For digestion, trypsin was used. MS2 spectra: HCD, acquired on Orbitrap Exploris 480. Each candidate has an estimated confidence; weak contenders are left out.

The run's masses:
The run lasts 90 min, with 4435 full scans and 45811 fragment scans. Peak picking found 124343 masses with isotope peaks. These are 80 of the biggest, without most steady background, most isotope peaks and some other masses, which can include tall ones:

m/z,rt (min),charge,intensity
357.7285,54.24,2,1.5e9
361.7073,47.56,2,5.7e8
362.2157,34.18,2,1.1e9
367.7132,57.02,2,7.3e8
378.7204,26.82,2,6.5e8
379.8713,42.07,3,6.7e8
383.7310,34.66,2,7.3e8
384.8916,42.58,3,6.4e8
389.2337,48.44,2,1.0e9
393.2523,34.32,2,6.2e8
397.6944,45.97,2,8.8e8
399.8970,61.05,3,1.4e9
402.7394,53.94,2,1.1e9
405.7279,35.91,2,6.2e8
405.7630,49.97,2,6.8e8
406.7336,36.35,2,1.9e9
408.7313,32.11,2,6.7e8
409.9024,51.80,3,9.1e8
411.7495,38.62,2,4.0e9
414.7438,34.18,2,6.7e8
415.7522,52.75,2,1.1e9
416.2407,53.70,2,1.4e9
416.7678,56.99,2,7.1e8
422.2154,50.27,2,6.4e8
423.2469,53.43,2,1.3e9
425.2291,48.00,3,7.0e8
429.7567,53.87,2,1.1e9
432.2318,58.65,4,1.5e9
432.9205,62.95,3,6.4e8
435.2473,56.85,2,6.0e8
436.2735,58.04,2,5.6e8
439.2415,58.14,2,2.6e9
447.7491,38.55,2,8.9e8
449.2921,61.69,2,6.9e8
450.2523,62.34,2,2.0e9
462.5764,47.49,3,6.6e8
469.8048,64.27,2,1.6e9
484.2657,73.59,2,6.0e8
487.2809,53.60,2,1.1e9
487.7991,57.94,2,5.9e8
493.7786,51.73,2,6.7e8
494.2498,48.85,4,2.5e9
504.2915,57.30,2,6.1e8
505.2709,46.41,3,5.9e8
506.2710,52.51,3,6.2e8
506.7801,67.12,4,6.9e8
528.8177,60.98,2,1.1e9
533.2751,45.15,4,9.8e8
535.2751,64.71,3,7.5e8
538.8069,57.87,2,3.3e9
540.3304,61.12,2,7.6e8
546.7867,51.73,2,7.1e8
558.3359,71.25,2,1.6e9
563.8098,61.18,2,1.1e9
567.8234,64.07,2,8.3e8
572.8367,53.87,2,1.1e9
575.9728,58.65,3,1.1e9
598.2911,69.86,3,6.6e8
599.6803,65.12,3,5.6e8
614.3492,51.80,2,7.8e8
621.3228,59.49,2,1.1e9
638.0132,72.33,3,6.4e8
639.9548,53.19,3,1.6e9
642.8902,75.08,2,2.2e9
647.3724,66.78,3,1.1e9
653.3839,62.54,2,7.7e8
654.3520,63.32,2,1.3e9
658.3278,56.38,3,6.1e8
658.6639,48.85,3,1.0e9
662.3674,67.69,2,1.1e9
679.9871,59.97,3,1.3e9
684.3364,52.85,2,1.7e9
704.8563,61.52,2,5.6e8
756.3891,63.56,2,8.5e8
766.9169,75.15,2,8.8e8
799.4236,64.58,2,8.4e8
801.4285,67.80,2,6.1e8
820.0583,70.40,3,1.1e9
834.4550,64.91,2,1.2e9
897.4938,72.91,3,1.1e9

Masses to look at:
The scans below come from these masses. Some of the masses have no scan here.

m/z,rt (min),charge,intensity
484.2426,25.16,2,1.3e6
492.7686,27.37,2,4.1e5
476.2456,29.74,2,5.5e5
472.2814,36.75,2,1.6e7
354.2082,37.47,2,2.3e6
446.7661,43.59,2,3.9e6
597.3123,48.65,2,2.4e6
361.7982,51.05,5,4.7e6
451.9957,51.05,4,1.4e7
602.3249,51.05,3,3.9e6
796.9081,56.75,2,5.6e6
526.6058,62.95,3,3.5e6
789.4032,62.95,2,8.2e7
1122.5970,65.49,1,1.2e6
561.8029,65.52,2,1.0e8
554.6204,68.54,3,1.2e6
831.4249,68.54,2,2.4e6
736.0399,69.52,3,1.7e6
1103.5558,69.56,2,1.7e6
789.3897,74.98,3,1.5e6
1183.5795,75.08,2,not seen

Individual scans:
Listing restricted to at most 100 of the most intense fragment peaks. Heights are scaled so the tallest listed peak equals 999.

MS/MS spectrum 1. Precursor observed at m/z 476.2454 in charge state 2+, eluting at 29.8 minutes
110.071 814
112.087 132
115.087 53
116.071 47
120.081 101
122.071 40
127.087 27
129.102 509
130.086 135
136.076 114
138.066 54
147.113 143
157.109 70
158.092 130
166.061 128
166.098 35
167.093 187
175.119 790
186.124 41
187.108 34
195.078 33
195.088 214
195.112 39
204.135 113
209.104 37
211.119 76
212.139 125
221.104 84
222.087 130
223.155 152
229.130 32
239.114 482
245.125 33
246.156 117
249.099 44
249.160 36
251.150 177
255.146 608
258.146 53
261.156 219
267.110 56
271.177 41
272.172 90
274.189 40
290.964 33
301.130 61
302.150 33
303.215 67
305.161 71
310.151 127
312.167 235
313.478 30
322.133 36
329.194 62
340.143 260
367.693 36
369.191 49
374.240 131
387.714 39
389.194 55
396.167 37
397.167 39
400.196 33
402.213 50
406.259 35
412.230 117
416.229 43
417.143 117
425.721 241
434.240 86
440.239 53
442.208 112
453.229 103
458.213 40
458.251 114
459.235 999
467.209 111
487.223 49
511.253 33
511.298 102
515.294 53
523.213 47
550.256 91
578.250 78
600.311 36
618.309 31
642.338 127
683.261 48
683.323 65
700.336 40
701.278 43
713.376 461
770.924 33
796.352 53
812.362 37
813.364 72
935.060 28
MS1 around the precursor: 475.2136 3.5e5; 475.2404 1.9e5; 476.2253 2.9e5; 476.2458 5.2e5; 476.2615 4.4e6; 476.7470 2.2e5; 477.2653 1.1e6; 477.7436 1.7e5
Leading candidate: THAMHIGGK [99%]
Labelled peaks:
110.071: imm(H)
129.102: y1-H2O
239.114: b2
713.376: y7
340.143: HAM internal
425.721: y8++
261.156: y3
147.113: y1
130.086: y1-NH3
374.240: y4
642.338: y6
310.151: b3
204.135: y2
453.229: AMHI internal
511.298: y5
550.256: a5
221.104: b2-H2O
578.250: b5
211.119: a2
186.124: y2-H2O
187.108: y2-NH3

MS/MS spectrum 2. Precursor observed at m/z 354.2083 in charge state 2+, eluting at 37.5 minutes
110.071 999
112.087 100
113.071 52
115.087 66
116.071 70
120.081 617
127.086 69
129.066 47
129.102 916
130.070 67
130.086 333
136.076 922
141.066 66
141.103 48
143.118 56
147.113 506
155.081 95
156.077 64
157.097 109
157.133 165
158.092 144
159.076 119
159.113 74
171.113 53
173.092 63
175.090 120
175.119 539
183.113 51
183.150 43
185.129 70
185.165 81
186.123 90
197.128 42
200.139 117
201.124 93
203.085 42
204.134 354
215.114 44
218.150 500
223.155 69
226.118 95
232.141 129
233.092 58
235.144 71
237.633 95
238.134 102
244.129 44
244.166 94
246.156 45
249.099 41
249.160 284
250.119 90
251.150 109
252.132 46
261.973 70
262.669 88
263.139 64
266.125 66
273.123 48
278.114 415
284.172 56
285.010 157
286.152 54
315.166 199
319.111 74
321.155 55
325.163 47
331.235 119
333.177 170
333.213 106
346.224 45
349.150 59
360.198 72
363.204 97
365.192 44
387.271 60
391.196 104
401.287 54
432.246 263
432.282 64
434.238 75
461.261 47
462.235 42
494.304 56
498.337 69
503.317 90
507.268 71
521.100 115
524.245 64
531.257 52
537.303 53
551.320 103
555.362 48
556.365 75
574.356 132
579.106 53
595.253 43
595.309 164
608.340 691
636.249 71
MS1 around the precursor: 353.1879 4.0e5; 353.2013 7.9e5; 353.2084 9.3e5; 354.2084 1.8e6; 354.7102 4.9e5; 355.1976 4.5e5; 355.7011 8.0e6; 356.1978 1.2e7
Leading candidate: VGGYIAK [99%]
Labelled peaks:
136.076: imm(Y)
129.102: a2
608.340: y6
147.113: y1
218.150: y2
278.114: GGY internal
130.086: y1-NH3
331.235: y3
200.139: y2-H2O
157.097: b2
391.196: GGYI internal
551.320: y5
201.124: y2-NH3
186.123: a3
494.304: y4

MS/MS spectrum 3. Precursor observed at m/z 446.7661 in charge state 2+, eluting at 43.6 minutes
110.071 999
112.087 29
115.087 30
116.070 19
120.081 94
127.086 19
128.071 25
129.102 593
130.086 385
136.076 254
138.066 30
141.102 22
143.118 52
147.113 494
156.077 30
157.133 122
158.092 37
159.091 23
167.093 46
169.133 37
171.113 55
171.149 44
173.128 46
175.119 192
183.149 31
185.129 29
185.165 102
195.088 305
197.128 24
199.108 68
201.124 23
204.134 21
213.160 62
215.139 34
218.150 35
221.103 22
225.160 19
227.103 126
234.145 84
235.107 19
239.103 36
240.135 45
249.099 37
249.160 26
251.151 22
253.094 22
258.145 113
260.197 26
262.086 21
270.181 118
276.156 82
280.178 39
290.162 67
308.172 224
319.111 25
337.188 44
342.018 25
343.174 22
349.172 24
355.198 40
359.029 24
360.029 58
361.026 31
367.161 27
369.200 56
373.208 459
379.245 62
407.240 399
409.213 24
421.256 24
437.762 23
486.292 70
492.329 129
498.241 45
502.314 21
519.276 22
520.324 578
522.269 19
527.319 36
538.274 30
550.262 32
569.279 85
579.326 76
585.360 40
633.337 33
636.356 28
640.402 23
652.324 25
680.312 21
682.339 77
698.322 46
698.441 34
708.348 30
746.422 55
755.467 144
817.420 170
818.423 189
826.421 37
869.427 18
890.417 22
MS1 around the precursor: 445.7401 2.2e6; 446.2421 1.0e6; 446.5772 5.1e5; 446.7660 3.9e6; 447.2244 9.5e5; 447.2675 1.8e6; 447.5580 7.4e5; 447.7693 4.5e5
Leading candidate: HGIVLPEK [99%]
Labelled peaks:
110.071: imm(H)
129.102: y1-H2O
520.324: b5
147.113: y1
373.208: y3
407.240: b4
130.086: y1-NH3
195.088: b2
308.172: b3
755.467: y7
492.329: a5
227.103: PE internal
270.181: GIV internal
258.145: y2-H2O
185.165: IV-CO internal
276.156: y2
486.292: y4
199.108: PE-CO internal
290.162: b3-H2O
213.160: IV internal
379.245: a4
171.113: GI internal
746.422: b7
143.118: GI-CO internal
167.093: a2
355.198: y3-H2O
585.360: y5
280.178: a3
698.441: y6
437.762: parent-H2O++
502.314: b5-H2O

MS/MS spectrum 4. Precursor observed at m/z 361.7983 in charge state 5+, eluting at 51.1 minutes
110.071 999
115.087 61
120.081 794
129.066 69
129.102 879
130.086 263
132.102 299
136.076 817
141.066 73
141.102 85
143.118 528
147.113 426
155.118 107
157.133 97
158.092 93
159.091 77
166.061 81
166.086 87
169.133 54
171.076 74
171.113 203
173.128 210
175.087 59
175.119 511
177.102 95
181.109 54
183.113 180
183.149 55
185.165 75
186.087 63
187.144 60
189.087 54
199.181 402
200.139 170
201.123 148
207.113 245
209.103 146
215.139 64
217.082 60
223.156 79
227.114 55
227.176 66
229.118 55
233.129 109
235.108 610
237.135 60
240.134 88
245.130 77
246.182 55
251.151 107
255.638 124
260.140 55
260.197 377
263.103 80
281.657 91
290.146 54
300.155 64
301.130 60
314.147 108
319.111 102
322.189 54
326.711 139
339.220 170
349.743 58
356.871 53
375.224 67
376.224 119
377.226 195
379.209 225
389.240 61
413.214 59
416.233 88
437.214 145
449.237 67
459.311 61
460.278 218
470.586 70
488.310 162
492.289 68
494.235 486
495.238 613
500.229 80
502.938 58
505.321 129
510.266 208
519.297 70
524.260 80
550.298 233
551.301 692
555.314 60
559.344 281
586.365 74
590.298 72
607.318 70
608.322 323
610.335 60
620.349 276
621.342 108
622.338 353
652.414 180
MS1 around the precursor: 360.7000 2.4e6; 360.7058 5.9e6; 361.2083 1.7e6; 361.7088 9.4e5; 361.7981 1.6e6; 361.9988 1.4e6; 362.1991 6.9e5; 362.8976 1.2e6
Leading candidate: ANLPYHVIHIHPVSHA [85%]; else other [15%]
Labelled peaks:
110.071: imm(H)
136.076: imm(Y)
207.113: y4++
510.266: y5
209.103: y2-H2O
255.638: y5++
314.147: y3
158.092: a2
416.233: y11+++
470.586: y12+++
449.237: y8++
186.087: b2
555.314: y10++
413.214: y4
502.938: y13+++
227.114: y2

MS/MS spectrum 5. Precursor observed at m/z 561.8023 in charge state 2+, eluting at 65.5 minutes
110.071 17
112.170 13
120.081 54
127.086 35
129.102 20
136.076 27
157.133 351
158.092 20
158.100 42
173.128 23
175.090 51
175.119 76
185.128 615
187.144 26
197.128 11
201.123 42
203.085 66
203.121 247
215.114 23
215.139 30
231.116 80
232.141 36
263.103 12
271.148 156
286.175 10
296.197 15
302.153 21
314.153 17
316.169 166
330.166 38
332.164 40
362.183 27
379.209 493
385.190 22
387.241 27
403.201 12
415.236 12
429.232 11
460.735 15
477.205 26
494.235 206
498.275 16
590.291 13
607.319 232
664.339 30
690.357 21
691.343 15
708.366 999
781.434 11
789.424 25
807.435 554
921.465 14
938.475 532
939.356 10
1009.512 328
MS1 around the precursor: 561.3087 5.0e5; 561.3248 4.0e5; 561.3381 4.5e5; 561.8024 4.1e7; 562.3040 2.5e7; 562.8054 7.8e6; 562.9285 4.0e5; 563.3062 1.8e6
Leading candidate: IAMVTLDFGR [99%]
Labelled peaks:
708.366: y6
185.128: b2
807.435: y7
938.475: y8
379.209: y3
157.133: a2
1009.512: y9
203.121: MV-CO internal
607.319: y5
494.235: y4
316.169: b3
231.116: MV internal
175.119: y1
203.085: AM internal
120.081: imm(F)
175.090: AM-CO internal
201.123: VT internal
332.164: MVT internal
330.166: TLD internal
232.141: y2
215.139: TL internal
362.183: y3-NH3
387.241: a4
477.205: y4-NH3
187.144: TL-CO internal
789.424: y7-H2O
173.128: VT-CO internal
215.114: y2-NH3
690.357: y6-H2O
302.153: AMV internal
158.092: y1-NH3
314.153: MVT-H2O internal
498.275: b5-H2O
460.735: y8-H2O++
691.343: y6-NH3
590.291: y5-NH3
415.236: b4
403.201: AMVT internal
263.103: DF internal
197.128: TL-H2O internal
429.232: VTLD internal

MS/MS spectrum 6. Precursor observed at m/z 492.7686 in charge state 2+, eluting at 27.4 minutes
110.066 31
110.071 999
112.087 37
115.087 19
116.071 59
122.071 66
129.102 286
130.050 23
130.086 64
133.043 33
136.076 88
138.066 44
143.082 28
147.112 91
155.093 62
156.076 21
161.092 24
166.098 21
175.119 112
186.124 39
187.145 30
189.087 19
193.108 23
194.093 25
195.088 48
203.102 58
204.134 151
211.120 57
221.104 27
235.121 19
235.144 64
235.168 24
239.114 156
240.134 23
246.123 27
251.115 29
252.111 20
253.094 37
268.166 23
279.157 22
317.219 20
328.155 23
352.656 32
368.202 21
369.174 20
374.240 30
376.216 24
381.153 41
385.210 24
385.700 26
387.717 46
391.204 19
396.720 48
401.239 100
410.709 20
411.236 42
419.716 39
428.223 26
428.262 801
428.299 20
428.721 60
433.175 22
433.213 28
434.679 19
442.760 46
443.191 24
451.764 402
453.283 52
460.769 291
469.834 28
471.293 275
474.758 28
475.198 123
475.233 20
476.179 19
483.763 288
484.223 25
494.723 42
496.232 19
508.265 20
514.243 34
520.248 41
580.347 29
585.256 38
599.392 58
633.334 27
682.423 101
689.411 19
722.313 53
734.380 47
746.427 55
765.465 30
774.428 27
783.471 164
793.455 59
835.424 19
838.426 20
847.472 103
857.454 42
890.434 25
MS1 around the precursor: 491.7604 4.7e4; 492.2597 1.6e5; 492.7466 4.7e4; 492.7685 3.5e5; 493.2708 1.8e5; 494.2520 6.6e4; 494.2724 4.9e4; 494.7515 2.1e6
Leading candidate: HTM[Oxidation]KPGLGK [99%]
Labelled peaks:
110.071: imm(H)
460.769: parent-CH4SO++
483.763: parent-H2O++
129.102: y1-H2O
471.293: y5
783.471: y8-CH4SO
239.114: b2
204.134: y2
847.472: y8
682.423: y7-CH4SO
147.112: y1
130.086: y1-NH3
599.392: y6
211.120: a2
746.427: y7
419.716: b8++
186.124: y2-H2O
514.243: b4
374.240: y4
774.428: b8-CH4SO
221.104: b2-H2O
268.166: PGL internal
317.219: y3
410.709: b8-H2O++
838.426: b8
496.232: b4-H2O
391.204: b7++

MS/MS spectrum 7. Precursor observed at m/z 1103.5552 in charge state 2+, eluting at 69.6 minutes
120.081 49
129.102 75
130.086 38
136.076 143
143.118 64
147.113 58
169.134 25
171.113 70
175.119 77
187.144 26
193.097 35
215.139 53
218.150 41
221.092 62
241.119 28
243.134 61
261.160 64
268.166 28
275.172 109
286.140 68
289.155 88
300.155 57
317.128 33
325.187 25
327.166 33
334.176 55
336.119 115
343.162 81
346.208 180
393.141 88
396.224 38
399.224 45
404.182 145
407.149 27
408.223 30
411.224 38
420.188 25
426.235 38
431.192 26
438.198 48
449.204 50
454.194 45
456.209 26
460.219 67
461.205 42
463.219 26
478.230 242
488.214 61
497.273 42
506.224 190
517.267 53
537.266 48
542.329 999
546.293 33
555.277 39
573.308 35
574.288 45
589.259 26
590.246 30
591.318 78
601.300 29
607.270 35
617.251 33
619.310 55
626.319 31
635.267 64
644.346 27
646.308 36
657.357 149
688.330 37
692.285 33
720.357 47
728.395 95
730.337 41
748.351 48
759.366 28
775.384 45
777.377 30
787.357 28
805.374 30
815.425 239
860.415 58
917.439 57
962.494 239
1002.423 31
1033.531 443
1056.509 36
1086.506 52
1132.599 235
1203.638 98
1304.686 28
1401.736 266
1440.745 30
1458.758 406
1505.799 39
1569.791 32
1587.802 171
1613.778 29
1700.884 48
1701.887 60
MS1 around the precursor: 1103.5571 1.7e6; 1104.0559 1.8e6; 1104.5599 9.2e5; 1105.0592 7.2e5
Leading candidate: GLDGYLEGPTAVAFSADPVAGAK [99%]
Labelled peaks:
542.329: y6
1033.531: y11
1458.758: y16
1401.736: y15
478.230: a5
815.425: y9
962.494: y10
1132.599: y12
506.224: b5
346.208: y4
1587.802: y17
657.357: y7
136.076: imm(Y)
336.119: DGY internal
275.172: y3
1203.638: y13
728.395: y8
343.162: b4
591.318: a6
129.102: y1-H2O
171.113: b2
286.140: b3
143.118: a2
221.092: GY internal
488.214: b5-H2O
243.134: LE internal
1701.887: y18 isotope
147.113: y1
300.155: LEG internal
334.176: GYL internal
619.310: b6
215.139: LE-CO internal
517.267: y11++
449.204: LDGY internal
120.081: imm(F)
1700.884: y18
748.351: b7
720.357: a7
218.150: y2
730.337: b7-H2O
130.086: y1-NH3
396.224: PVAGA internal
1056.509: b11-H2O
193.097: GY-CO internal
327.166: GPTA internal
1569.791: y17-H2O
777.377: a8
1440.745: y16-H2O
805.374: b8
601.300: b6-H2O
1304.686: y14
787.357: b8-H2O
268.166: PVA internal
463.219: GYLE internal
325.187: PVAG internal

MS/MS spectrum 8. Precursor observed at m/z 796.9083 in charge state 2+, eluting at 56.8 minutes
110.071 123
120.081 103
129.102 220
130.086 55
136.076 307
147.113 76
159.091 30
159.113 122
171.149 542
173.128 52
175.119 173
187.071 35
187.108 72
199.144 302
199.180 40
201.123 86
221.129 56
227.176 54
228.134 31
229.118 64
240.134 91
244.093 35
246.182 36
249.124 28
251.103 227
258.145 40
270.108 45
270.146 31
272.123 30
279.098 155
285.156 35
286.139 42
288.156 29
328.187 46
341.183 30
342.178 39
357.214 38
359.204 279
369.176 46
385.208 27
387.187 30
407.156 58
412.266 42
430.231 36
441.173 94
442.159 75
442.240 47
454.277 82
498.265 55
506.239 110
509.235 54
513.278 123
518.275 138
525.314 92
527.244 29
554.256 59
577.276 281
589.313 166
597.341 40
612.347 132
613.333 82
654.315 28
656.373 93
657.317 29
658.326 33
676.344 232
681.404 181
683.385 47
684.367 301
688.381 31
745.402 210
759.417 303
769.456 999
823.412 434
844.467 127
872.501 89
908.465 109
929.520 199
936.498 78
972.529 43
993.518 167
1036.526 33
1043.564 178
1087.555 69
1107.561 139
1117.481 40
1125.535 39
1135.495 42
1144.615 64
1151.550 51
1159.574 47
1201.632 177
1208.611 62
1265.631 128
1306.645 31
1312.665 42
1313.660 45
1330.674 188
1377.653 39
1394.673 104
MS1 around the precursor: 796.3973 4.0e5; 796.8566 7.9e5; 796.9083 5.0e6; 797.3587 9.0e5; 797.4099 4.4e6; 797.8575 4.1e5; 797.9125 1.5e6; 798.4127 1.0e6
Leading candidate: VVEGTNGLFVAM[Oxidation]PSR [99%]
Labelled peaks:
171.149: a2
823.412: y7
759.417: y7-CH4SO
199.144: b2
577.276: y5
359.204: y3
676.344: y6
929.520: y9-CH4SO
1330.674: y13-CH4SO
1043.564: y10-CH4SO
1201.632: y12-CH4SO
175.119: y1
993.518: y9
1107.561: y10
612.347: y6-CH4SO
1265.631: y12
513.278: y5-CH4SO
506.239: y4
1394.673: y13
120.081: imm(F)
872.501: y8-CH4SO
936.498: y8
1144.615: y11-CH4SO
1208.611: y11
442.240: y4-CH4SO
328.187: b3
1313.660: b13-H2O
286.139: VEG internal
342.178: y3-NH3
1377.653: y13-NH3
357.214: a4
285.156: NGL internal
387.187: VEGT internal
657.317: b7
385.208: b4

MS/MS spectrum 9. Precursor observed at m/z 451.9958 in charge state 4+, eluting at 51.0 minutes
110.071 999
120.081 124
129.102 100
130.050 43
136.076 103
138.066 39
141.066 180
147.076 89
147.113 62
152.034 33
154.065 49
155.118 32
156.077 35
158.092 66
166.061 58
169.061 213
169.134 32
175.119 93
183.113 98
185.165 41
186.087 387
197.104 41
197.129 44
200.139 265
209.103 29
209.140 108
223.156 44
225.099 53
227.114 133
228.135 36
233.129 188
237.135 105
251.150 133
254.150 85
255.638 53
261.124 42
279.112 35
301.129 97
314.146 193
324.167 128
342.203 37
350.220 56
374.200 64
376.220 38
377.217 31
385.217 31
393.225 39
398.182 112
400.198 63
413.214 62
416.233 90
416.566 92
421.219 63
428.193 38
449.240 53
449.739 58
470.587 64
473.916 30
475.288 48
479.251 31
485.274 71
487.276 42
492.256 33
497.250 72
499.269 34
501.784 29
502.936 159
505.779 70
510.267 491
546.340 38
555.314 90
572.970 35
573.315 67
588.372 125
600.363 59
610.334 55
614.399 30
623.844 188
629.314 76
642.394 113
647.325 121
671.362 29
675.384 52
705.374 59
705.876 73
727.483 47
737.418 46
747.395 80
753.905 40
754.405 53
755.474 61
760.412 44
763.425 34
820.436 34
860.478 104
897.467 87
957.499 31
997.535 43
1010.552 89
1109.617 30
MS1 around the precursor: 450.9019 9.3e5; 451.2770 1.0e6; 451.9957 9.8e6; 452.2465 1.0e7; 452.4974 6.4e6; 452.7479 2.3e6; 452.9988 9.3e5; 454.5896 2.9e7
The same neutral mass as scan 4, in a different charge state and at about the same time. The peaks in common include that scan's y4, y5, y5++, y8++, y10++, y11+++, y12+++ and y13+++.
Leading candidate: ANLPYHVIHIHPVSHA [99%]
Labelled peaks:
110.071: imm(H)
510.267: y5
186.087: b2
200.139: NL-CO internal
169.061: b2-NH3
314.146: y3
623.844: y11++
233.129: PY-CO internal
502.936: y13+++
251.150: IH internal
227.114: y2
324.167: y6++
647.325: y6
398.182: PYH internal
209.140: HV-CO internal
237.135: HV internal
136.076: imm(Y)
301.129: YH internal
416.566: y11+++ isotope
555.314: y10++
416.233: y11+++
1010.552: y9
897.467: y8
747.395: PYHVIH internal
629.314: y6-H2O
705.876: y12++ isotope
497.250: PYHV internal
505.779: y9++
158.092: a2
470.587: y12+++
421.219: HPVS internal
400.198: YHV internal
413.214: y4
705.374: y12++
449.739: y8++ isotope
350.220: HVI internal
610.334: PYHVI internal
449.240: y8++
225.099: SH internal
754.405: y13++ isotope
255.638: y5++
197.129: PV internal
223.156: IH-CO internal
760.412: y7
261.124: PY internal
487.276: HVIH internal
197.104: SH-CO internal
753.905: y13++
228.135: NL internal
492.256: y5-H2O
169.134: PV-CO internal
1109.617: y10
209.103: y2-H2O

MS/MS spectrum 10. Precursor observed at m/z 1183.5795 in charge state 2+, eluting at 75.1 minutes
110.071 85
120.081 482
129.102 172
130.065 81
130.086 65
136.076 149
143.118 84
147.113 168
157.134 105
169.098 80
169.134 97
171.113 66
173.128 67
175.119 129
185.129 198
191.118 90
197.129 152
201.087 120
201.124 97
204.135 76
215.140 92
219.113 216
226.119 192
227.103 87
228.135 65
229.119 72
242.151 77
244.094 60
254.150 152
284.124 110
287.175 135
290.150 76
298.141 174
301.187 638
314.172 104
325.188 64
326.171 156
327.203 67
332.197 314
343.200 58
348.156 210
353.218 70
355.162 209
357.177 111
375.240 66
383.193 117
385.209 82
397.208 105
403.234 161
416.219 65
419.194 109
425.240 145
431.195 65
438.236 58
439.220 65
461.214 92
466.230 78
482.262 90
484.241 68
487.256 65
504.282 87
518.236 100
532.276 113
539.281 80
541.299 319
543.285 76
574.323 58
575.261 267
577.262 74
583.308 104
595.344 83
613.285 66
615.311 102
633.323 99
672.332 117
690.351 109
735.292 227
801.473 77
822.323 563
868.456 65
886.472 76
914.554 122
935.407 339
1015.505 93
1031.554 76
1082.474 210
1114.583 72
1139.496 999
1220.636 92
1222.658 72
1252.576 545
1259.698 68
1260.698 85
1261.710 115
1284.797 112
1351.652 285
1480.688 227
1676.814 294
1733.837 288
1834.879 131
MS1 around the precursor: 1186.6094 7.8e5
Leading candidate: LAFAETGPVEVIGFLSC[Carbamidomethyl]GGC[Carbamidomethyl]PGK [99%]
Labelled peaks:
1139.496: y11
301.187: y3
822.323: y8
1252.576: y12
120.081: imm(F)
935.407: y9
332.197: b3
1676.814: y16
1733.837: y17
1351.652: y13
575.261: y6
1480.688: y14
735.292: y7
219.113: AF internal
348.156: FAE internal
1082.474: y10
185.129: b2
129.102: y1-H2O
147.113: y1
403.234: b4
326.171: PVE internal
197.129: PV internal
254.150: GPV internal
425.240: PVEV internal
1834.879: y18
201.087: AE internal
672.332: b7-H2O
383.193: GPVE internal
532.276: b5
690.351: b7
419.194: AFAE internal
157.134: a2
615.311: b6-H2O
518.236: y5
633.323: b6
169.134: PV-CO internal
201.124: LS internal
1015.505: b10
461.214: y4
191.118: AF-CO internal
504.282: a5
143.118: IG-CO internal
595.344: PVEVIG internal
290.150: AFA internal
886.472: b9
204.135: y2
1114.583: b11
229.119: VE internal
173.128: LS-CO internal
375.240: a4
171.113: IG internal
130.086: y1-NH3
868.456: b9-H2O

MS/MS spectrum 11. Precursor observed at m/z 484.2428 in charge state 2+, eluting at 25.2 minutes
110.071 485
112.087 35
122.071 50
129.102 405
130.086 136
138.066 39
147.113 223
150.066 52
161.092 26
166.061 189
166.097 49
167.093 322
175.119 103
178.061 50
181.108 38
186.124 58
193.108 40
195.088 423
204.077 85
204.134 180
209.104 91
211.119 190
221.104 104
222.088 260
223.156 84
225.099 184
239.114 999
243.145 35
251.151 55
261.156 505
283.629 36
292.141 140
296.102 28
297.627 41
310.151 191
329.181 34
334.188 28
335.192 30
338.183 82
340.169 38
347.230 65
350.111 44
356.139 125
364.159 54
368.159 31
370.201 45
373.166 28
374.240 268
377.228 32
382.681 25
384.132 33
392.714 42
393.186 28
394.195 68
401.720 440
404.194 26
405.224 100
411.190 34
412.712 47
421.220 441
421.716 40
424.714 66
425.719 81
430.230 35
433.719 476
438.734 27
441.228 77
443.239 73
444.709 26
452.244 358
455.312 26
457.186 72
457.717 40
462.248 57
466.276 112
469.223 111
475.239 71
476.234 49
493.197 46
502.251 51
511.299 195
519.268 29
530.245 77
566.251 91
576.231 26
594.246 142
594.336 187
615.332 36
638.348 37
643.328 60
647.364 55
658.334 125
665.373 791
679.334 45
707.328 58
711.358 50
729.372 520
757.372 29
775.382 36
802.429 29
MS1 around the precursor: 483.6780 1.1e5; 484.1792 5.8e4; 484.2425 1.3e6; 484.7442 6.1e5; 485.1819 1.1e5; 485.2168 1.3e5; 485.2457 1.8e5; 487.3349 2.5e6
Relative to scan 1, the neutral mass is about 15.99 Da heavier. The peaks in common include that scan's b2, b3, y1, y2, y3, y4 and y5. Moved by the same mass, divided by the ion's charge: that scan's b5 to 594.246, y6 to 658.334, y7 to 729.372, y8++ to 433.719.
Leading candidate: THAM[Oxidation]HIGGK [99%]
Labelled peaks:
239.114: b2
665.373: y7-CH4SO
729.372: y7
261.156: y3
110.071: imm(H)
433.719: y8++
401.720: y8-CH4SO++
129.102: y1-H2O
452.244: parent-CH4SO++
374.240: y4
147.113: y1
511.299: y5
310.151: b3
211.119: a2
594.336: y6-CH4SO
204.134: y2
594.246: b5
292.141: b3-H2O
130.086: y1-NH3
356.139: HAM[Oxidation] internal
658.334: y6
469.223: AM[Oxidation]HI internal
221.104: b2-H2O
209.104: HA internal
566.251: a5
223.156: HI-CO internal
530.245: b5-CH4SO
457.186: b4
475.239: parent-H2O++
643.328: b6-CH4SO
707.328: b6
186.124: y2-H2O
251.151: HI internal
493.197: HAM[Oxidation]H internal
679.334: a6
297.627: b5++
181.108: HA-CO internal
243.145: y3-H2O
411.190: b8++
802.429: y8-CH4SO
757.372: b8-CH4SO
393.186: b4-CH4SO
576.231: b5-H2O
382.681: b7++

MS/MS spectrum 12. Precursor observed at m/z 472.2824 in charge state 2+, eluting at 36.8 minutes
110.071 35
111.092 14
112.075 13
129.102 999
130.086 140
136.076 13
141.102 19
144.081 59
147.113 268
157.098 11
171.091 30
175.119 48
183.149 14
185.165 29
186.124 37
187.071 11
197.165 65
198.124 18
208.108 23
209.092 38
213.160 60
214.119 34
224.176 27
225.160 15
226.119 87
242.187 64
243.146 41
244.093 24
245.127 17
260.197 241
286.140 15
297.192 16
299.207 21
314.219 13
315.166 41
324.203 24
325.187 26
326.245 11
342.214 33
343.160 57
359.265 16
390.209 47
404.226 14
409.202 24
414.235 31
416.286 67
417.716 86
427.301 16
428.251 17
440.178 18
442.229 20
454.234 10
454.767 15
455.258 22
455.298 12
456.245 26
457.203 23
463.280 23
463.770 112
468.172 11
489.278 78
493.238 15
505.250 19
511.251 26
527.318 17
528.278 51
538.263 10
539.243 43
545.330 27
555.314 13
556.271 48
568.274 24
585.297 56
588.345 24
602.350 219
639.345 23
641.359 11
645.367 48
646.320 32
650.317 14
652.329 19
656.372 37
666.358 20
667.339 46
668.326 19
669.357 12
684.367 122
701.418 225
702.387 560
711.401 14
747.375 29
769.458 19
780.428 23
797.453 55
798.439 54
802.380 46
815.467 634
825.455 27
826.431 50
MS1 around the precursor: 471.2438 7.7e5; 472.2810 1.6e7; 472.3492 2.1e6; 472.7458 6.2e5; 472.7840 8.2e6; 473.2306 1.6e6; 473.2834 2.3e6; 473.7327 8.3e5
Leading candidate: KNVGEGVLK [99%]
Labelled peaks:
129.102: y1-H2O
815.467: y8
147.113: y1
260.197: y2
701.418: y7
602.350: y6
130.086: y1-NH3
684.367: b7
463.770: parent-NH3++
226.119: b2-NH3
416.286: y4
213.160: VL internal
343.160: VGEG internal
585.297: b6
797.453: b8
798.439: y8-NH3
528.278: b5
667.339: b7-NH3
243.146: b2
186.124: NV-CO internal
656.372: a7
214.119: NV internal
342.214: b3
185.165: VL-CO internal
545.330: y5
325.187: b3-NH3
511.251: b5-NH3
568.274: b6-NH3
324.203: b3-H2O
244.093: GEG internal
463.280: parent-H2O++
780.428: b8-NH3
666.358: b7-H2O
527.318: y5-H2O
359.265: y3
286.140: VGE internal
314.219: a3
157.098: VG internal
187.071: GE internal
Likely co-fragmented peptide: KLGGVVGASR (2+, m/z 472.29): y1 175.119, b2 242.187, b3 299.207, y4 390.209, b5 455.298, y5 489.278, y6 588.345, y7 645.367, y8 702.387, b9 769.458

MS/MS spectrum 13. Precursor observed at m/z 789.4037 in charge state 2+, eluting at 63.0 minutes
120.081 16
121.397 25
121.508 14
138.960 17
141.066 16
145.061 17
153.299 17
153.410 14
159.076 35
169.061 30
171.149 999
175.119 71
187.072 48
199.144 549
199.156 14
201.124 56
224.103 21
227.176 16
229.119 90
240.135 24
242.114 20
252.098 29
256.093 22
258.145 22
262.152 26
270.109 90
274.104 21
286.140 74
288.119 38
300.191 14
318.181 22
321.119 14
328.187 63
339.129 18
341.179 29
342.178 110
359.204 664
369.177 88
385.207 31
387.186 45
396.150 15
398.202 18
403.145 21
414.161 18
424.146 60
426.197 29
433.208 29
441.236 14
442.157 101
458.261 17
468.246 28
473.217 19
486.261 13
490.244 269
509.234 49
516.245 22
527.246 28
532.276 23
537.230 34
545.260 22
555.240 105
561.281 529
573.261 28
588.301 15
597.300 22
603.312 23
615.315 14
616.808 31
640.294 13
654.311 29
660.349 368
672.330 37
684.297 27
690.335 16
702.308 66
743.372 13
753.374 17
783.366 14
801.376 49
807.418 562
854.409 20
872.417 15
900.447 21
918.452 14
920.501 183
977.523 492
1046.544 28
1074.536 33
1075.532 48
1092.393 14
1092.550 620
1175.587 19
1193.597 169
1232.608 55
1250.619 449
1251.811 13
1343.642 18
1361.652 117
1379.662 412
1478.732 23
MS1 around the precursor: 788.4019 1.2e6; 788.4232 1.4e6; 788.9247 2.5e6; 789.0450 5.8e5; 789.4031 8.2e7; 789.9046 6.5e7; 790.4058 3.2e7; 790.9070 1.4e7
Compared with scan 8, this peptide measures about 15.01 Da lighter. The peaks in common include scan 8's b2, b3, b4, y1 and y3. Shifted by that mass: scan 8's y10 to 1092.550, y11 to 1193.597, y12 to 1250.619, y13 to 1379.662.
Leading candidate: VVEGTN[Deamidated]GLFVAMPSR [99%]
Labelled peaks:
171.149: a2
359.204: y3
1092.550: y10
807.418: y7
199.144: b2
561.281: y5
977.523: y9
1250.619: y12
1379.662: y13
660.349: y6
490.244: y4
920.501: y8
1193.597: y11
1361.652: y13-H2O
342.178: y3-NH3
270.109: EGT-H2O internal
229.119: VE internal
286.140: VEG internal
175.119: y1
328.187: b3
201.124: VE-CO internal
1232.608: y12-H2O
1075.532: y10-NH3
187.072: EG internal
387.186: VEGT internal
288.119: EGT internal
159.076: GT internal
1074.536: y10-H2O
385.207: b4
616.808: y12-H2O++
169.061: EG-H2O internal
433.208: N[Deamidated]GLF internal
468.246: b5-H2O
262.152: y2
1478.732: y14
256.093: GTN[Deamidated]-H2O internal
318.181: GLF internal
597.300: y11++
274.104: GTN[Deamidated] internal
900.447: b9-H2O
403.145: EGTN[Deamidated] internal
473.217: y4-NH3
1175.587: y11-H2O
458.261: a5
753.374: b8-H2O
690.335: y13++
141.066: GT-H2O internal
120.081: imm(F)
588.301: y11-H2O++
918.452: b9
300.191: a3
486.261: b5
640.294: b7-H2O

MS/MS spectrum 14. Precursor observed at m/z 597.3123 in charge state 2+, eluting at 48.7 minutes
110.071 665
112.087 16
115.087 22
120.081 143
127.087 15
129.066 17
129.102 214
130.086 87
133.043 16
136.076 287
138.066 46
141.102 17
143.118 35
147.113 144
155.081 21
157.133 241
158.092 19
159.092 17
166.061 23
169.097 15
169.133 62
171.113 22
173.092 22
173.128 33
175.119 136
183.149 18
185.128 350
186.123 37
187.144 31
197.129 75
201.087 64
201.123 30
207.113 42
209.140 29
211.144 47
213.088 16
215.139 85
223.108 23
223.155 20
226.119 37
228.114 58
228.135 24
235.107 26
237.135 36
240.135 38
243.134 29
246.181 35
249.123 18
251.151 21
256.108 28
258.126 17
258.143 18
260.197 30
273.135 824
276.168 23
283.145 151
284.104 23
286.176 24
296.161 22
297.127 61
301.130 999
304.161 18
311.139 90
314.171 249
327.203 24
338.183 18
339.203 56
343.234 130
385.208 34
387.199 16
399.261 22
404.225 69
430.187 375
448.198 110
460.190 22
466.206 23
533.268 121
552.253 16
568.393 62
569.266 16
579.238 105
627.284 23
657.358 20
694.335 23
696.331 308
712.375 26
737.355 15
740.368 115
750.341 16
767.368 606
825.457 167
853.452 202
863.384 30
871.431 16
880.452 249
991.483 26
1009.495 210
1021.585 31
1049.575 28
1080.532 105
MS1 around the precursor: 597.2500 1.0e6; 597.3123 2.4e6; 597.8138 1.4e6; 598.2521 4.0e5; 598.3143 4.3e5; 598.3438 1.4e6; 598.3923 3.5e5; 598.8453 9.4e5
Leading candidate: LAEIAYEQTR [99%]
Labelled peaks:
767.368: y6
185.128: b2
696.331: y5
136.076: imm(Y)
314.171: b3
880.452: y7
157.133: a2
1009.495: y8
175.119: y1
533.268: y4
1080.532: y9
404.225: y3
385.208: AEIA internal
991.483: y8-H2O
286.176: a3
276.168: y2
296.161: b3-H2O
158.092: y1-NH3
112.087: imm(R-NH3)
387.199: y3-NH3
750.341: y6-NH3

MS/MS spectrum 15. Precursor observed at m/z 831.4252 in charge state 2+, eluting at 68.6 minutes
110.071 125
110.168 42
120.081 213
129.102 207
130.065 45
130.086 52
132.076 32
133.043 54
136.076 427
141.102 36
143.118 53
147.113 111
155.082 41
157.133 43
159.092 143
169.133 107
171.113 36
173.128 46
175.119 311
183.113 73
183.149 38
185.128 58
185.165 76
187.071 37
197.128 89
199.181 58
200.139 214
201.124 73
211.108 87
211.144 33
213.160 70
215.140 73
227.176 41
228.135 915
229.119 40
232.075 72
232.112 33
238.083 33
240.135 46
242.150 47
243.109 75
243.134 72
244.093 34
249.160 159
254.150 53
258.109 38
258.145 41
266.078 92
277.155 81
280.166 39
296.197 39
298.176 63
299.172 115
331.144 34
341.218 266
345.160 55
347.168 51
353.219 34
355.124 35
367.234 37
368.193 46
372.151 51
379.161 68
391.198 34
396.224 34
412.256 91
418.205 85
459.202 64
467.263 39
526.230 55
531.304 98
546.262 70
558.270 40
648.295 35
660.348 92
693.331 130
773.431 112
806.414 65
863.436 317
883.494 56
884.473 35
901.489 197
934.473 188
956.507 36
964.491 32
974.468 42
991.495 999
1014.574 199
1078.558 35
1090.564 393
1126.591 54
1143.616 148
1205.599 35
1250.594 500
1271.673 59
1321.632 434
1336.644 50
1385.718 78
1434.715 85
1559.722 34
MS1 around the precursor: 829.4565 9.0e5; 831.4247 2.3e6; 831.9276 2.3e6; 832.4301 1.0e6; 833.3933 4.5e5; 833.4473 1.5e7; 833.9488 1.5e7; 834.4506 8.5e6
Leading candidate: INIAC[Carbamidomethyl]VGAGLFQAGDR [99%]
Labelled peaks:
991.495: y10
228.135: b2
1250.594: y12
1321.632: y13
1090.564: y11
863.436: y8
175.119: y1
341.218: b3
200.139: a2
120.081: imm(F)
934.473: y9
693.331: y6
299.172: NIA internal
412.256: b4
211.108: b2-NH3
1434.715: y14
418.205: y4
232.075: AC[Carbamidomethyl] internal
546.262: y5
806.414: y7
459.202: NIAC[Carbamidomethyl] internal
185.128: IA internal
345.160: IAC[Carbamidomethyl] internal
133.043: imm(C(cam))
143.118: GL-CO internal
347.168: y3
372.151: QAGD internal
242.150: AGL internal
157.133: IA-CO internal
974.468: y10-NH3
171.113: GL internal
244.093: AGD internal
331.144: AC[Carbamidomethyl]V internal

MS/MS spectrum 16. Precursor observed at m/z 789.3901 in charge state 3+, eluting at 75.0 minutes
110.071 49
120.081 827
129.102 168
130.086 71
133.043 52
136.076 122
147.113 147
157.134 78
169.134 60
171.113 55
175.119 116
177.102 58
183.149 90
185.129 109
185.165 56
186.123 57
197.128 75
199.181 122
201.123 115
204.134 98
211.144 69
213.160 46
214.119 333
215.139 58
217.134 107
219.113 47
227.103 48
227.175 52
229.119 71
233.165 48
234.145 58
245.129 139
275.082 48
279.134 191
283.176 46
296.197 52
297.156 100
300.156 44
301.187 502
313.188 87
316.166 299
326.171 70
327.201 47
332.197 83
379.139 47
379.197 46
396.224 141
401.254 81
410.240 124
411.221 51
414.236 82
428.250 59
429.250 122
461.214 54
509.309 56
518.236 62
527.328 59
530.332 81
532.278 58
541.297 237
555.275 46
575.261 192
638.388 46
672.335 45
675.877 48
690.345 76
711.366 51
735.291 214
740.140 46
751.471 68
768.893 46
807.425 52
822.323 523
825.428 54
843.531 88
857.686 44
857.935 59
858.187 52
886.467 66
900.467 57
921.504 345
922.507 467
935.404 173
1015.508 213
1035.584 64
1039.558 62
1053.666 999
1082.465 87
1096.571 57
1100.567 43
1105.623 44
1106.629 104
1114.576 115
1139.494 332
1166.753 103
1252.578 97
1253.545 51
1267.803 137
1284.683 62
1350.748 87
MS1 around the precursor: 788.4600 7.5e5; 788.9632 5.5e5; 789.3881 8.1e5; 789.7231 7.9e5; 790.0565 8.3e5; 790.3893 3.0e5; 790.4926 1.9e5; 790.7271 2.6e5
Same neutral mass as scan 10, in a different charge state and at about the same time. Shared peaks include that scan's y4, y5, y6, y7, y8, y9, y11 and y12.
Leading candidate: LAFAETGPVEVIGFLSC[Carbamidomethyl]GGC[Carbamidomethyl]PGK [99%]
Labelled peaks:
120.081: imm(F)
822.323: y8
301.187: y3
1139.494: y11
735.291: y7
1015.508: b10
575.261: y6
935.404: y9
129.102: y1-H2O
147.113: y1
1114.576: b11
185.129: b2
204.134: y2
1252.578: y12
332.197: b3
157.134: a2
690.345: b7
130.086: y1-NH3
326.171: PVE internal
886.467: b9
518.236: y5
1284.683: b13
532.278: b5
186.123: y2-H2O
1096.571: b11-H2O
461.214: y4
133.043: imm(C(cam))
275.082: C[Carbamidomethyl]GG internal
283.176: y3-H2O
672.335: b7-H2O
Likely co-fragmented peptide: IIPFALPIGVSSSFK (2+, m/z 788.46): b2 227.175, y5 555.275, y7 711.366, y9 921.504, y11 1105.623

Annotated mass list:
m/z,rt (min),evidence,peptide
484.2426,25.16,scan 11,THAM[Oxidation]HIGGK
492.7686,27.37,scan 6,HTM[Oxidation]KPGLGK
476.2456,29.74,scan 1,THAMHIGGK
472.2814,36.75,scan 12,KNVGEGVLK
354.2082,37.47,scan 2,VGGYIAK
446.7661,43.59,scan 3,HGIVLPEK
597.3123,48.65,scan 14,LAEIAYEQTR
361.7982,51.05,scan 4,ANLPYHVIHIHPVSHA
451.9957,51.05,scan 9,ANLPYHVIHIHPVSHA
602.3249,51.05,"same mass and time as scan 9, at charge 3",ANLPYHVIHIHPVSHA
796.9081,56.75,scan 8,VVEGTNGLFVAM[Oxidation]PSR
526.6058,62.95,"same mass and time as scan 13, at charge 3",VVEGTN[Deamidated]GLFVAMPSR
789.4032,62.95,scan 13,VVEGTN[Deamidated]GLFVAMPSR
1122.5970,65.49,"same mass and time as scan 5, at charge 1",IAMVTLDFGR
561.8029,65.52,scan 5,IAMVTLDFGR
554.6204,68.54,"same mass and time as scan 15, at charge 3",INIAC[Carbamidomethyl]VGAGLFQAGDR
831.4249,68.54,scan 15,INIAC[Carbamidomethyl]VGAGLFQAGDR
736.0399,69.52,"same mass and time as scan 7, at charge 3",GLDGYLEGPTAVAFSADPVAGAK
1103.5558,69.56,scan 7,GLDGYLEGPTAVAFSADPVAGAK
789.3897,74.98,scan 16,LAFAETGPVEVIGFLSC[Carbamidomethyl]GGC[Carbamidomethyl]PGK
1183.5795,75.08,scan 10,LAFAETGPVEVIGFLSC[Carbamidomethyl]GGC[Carbamidomethyl]PGK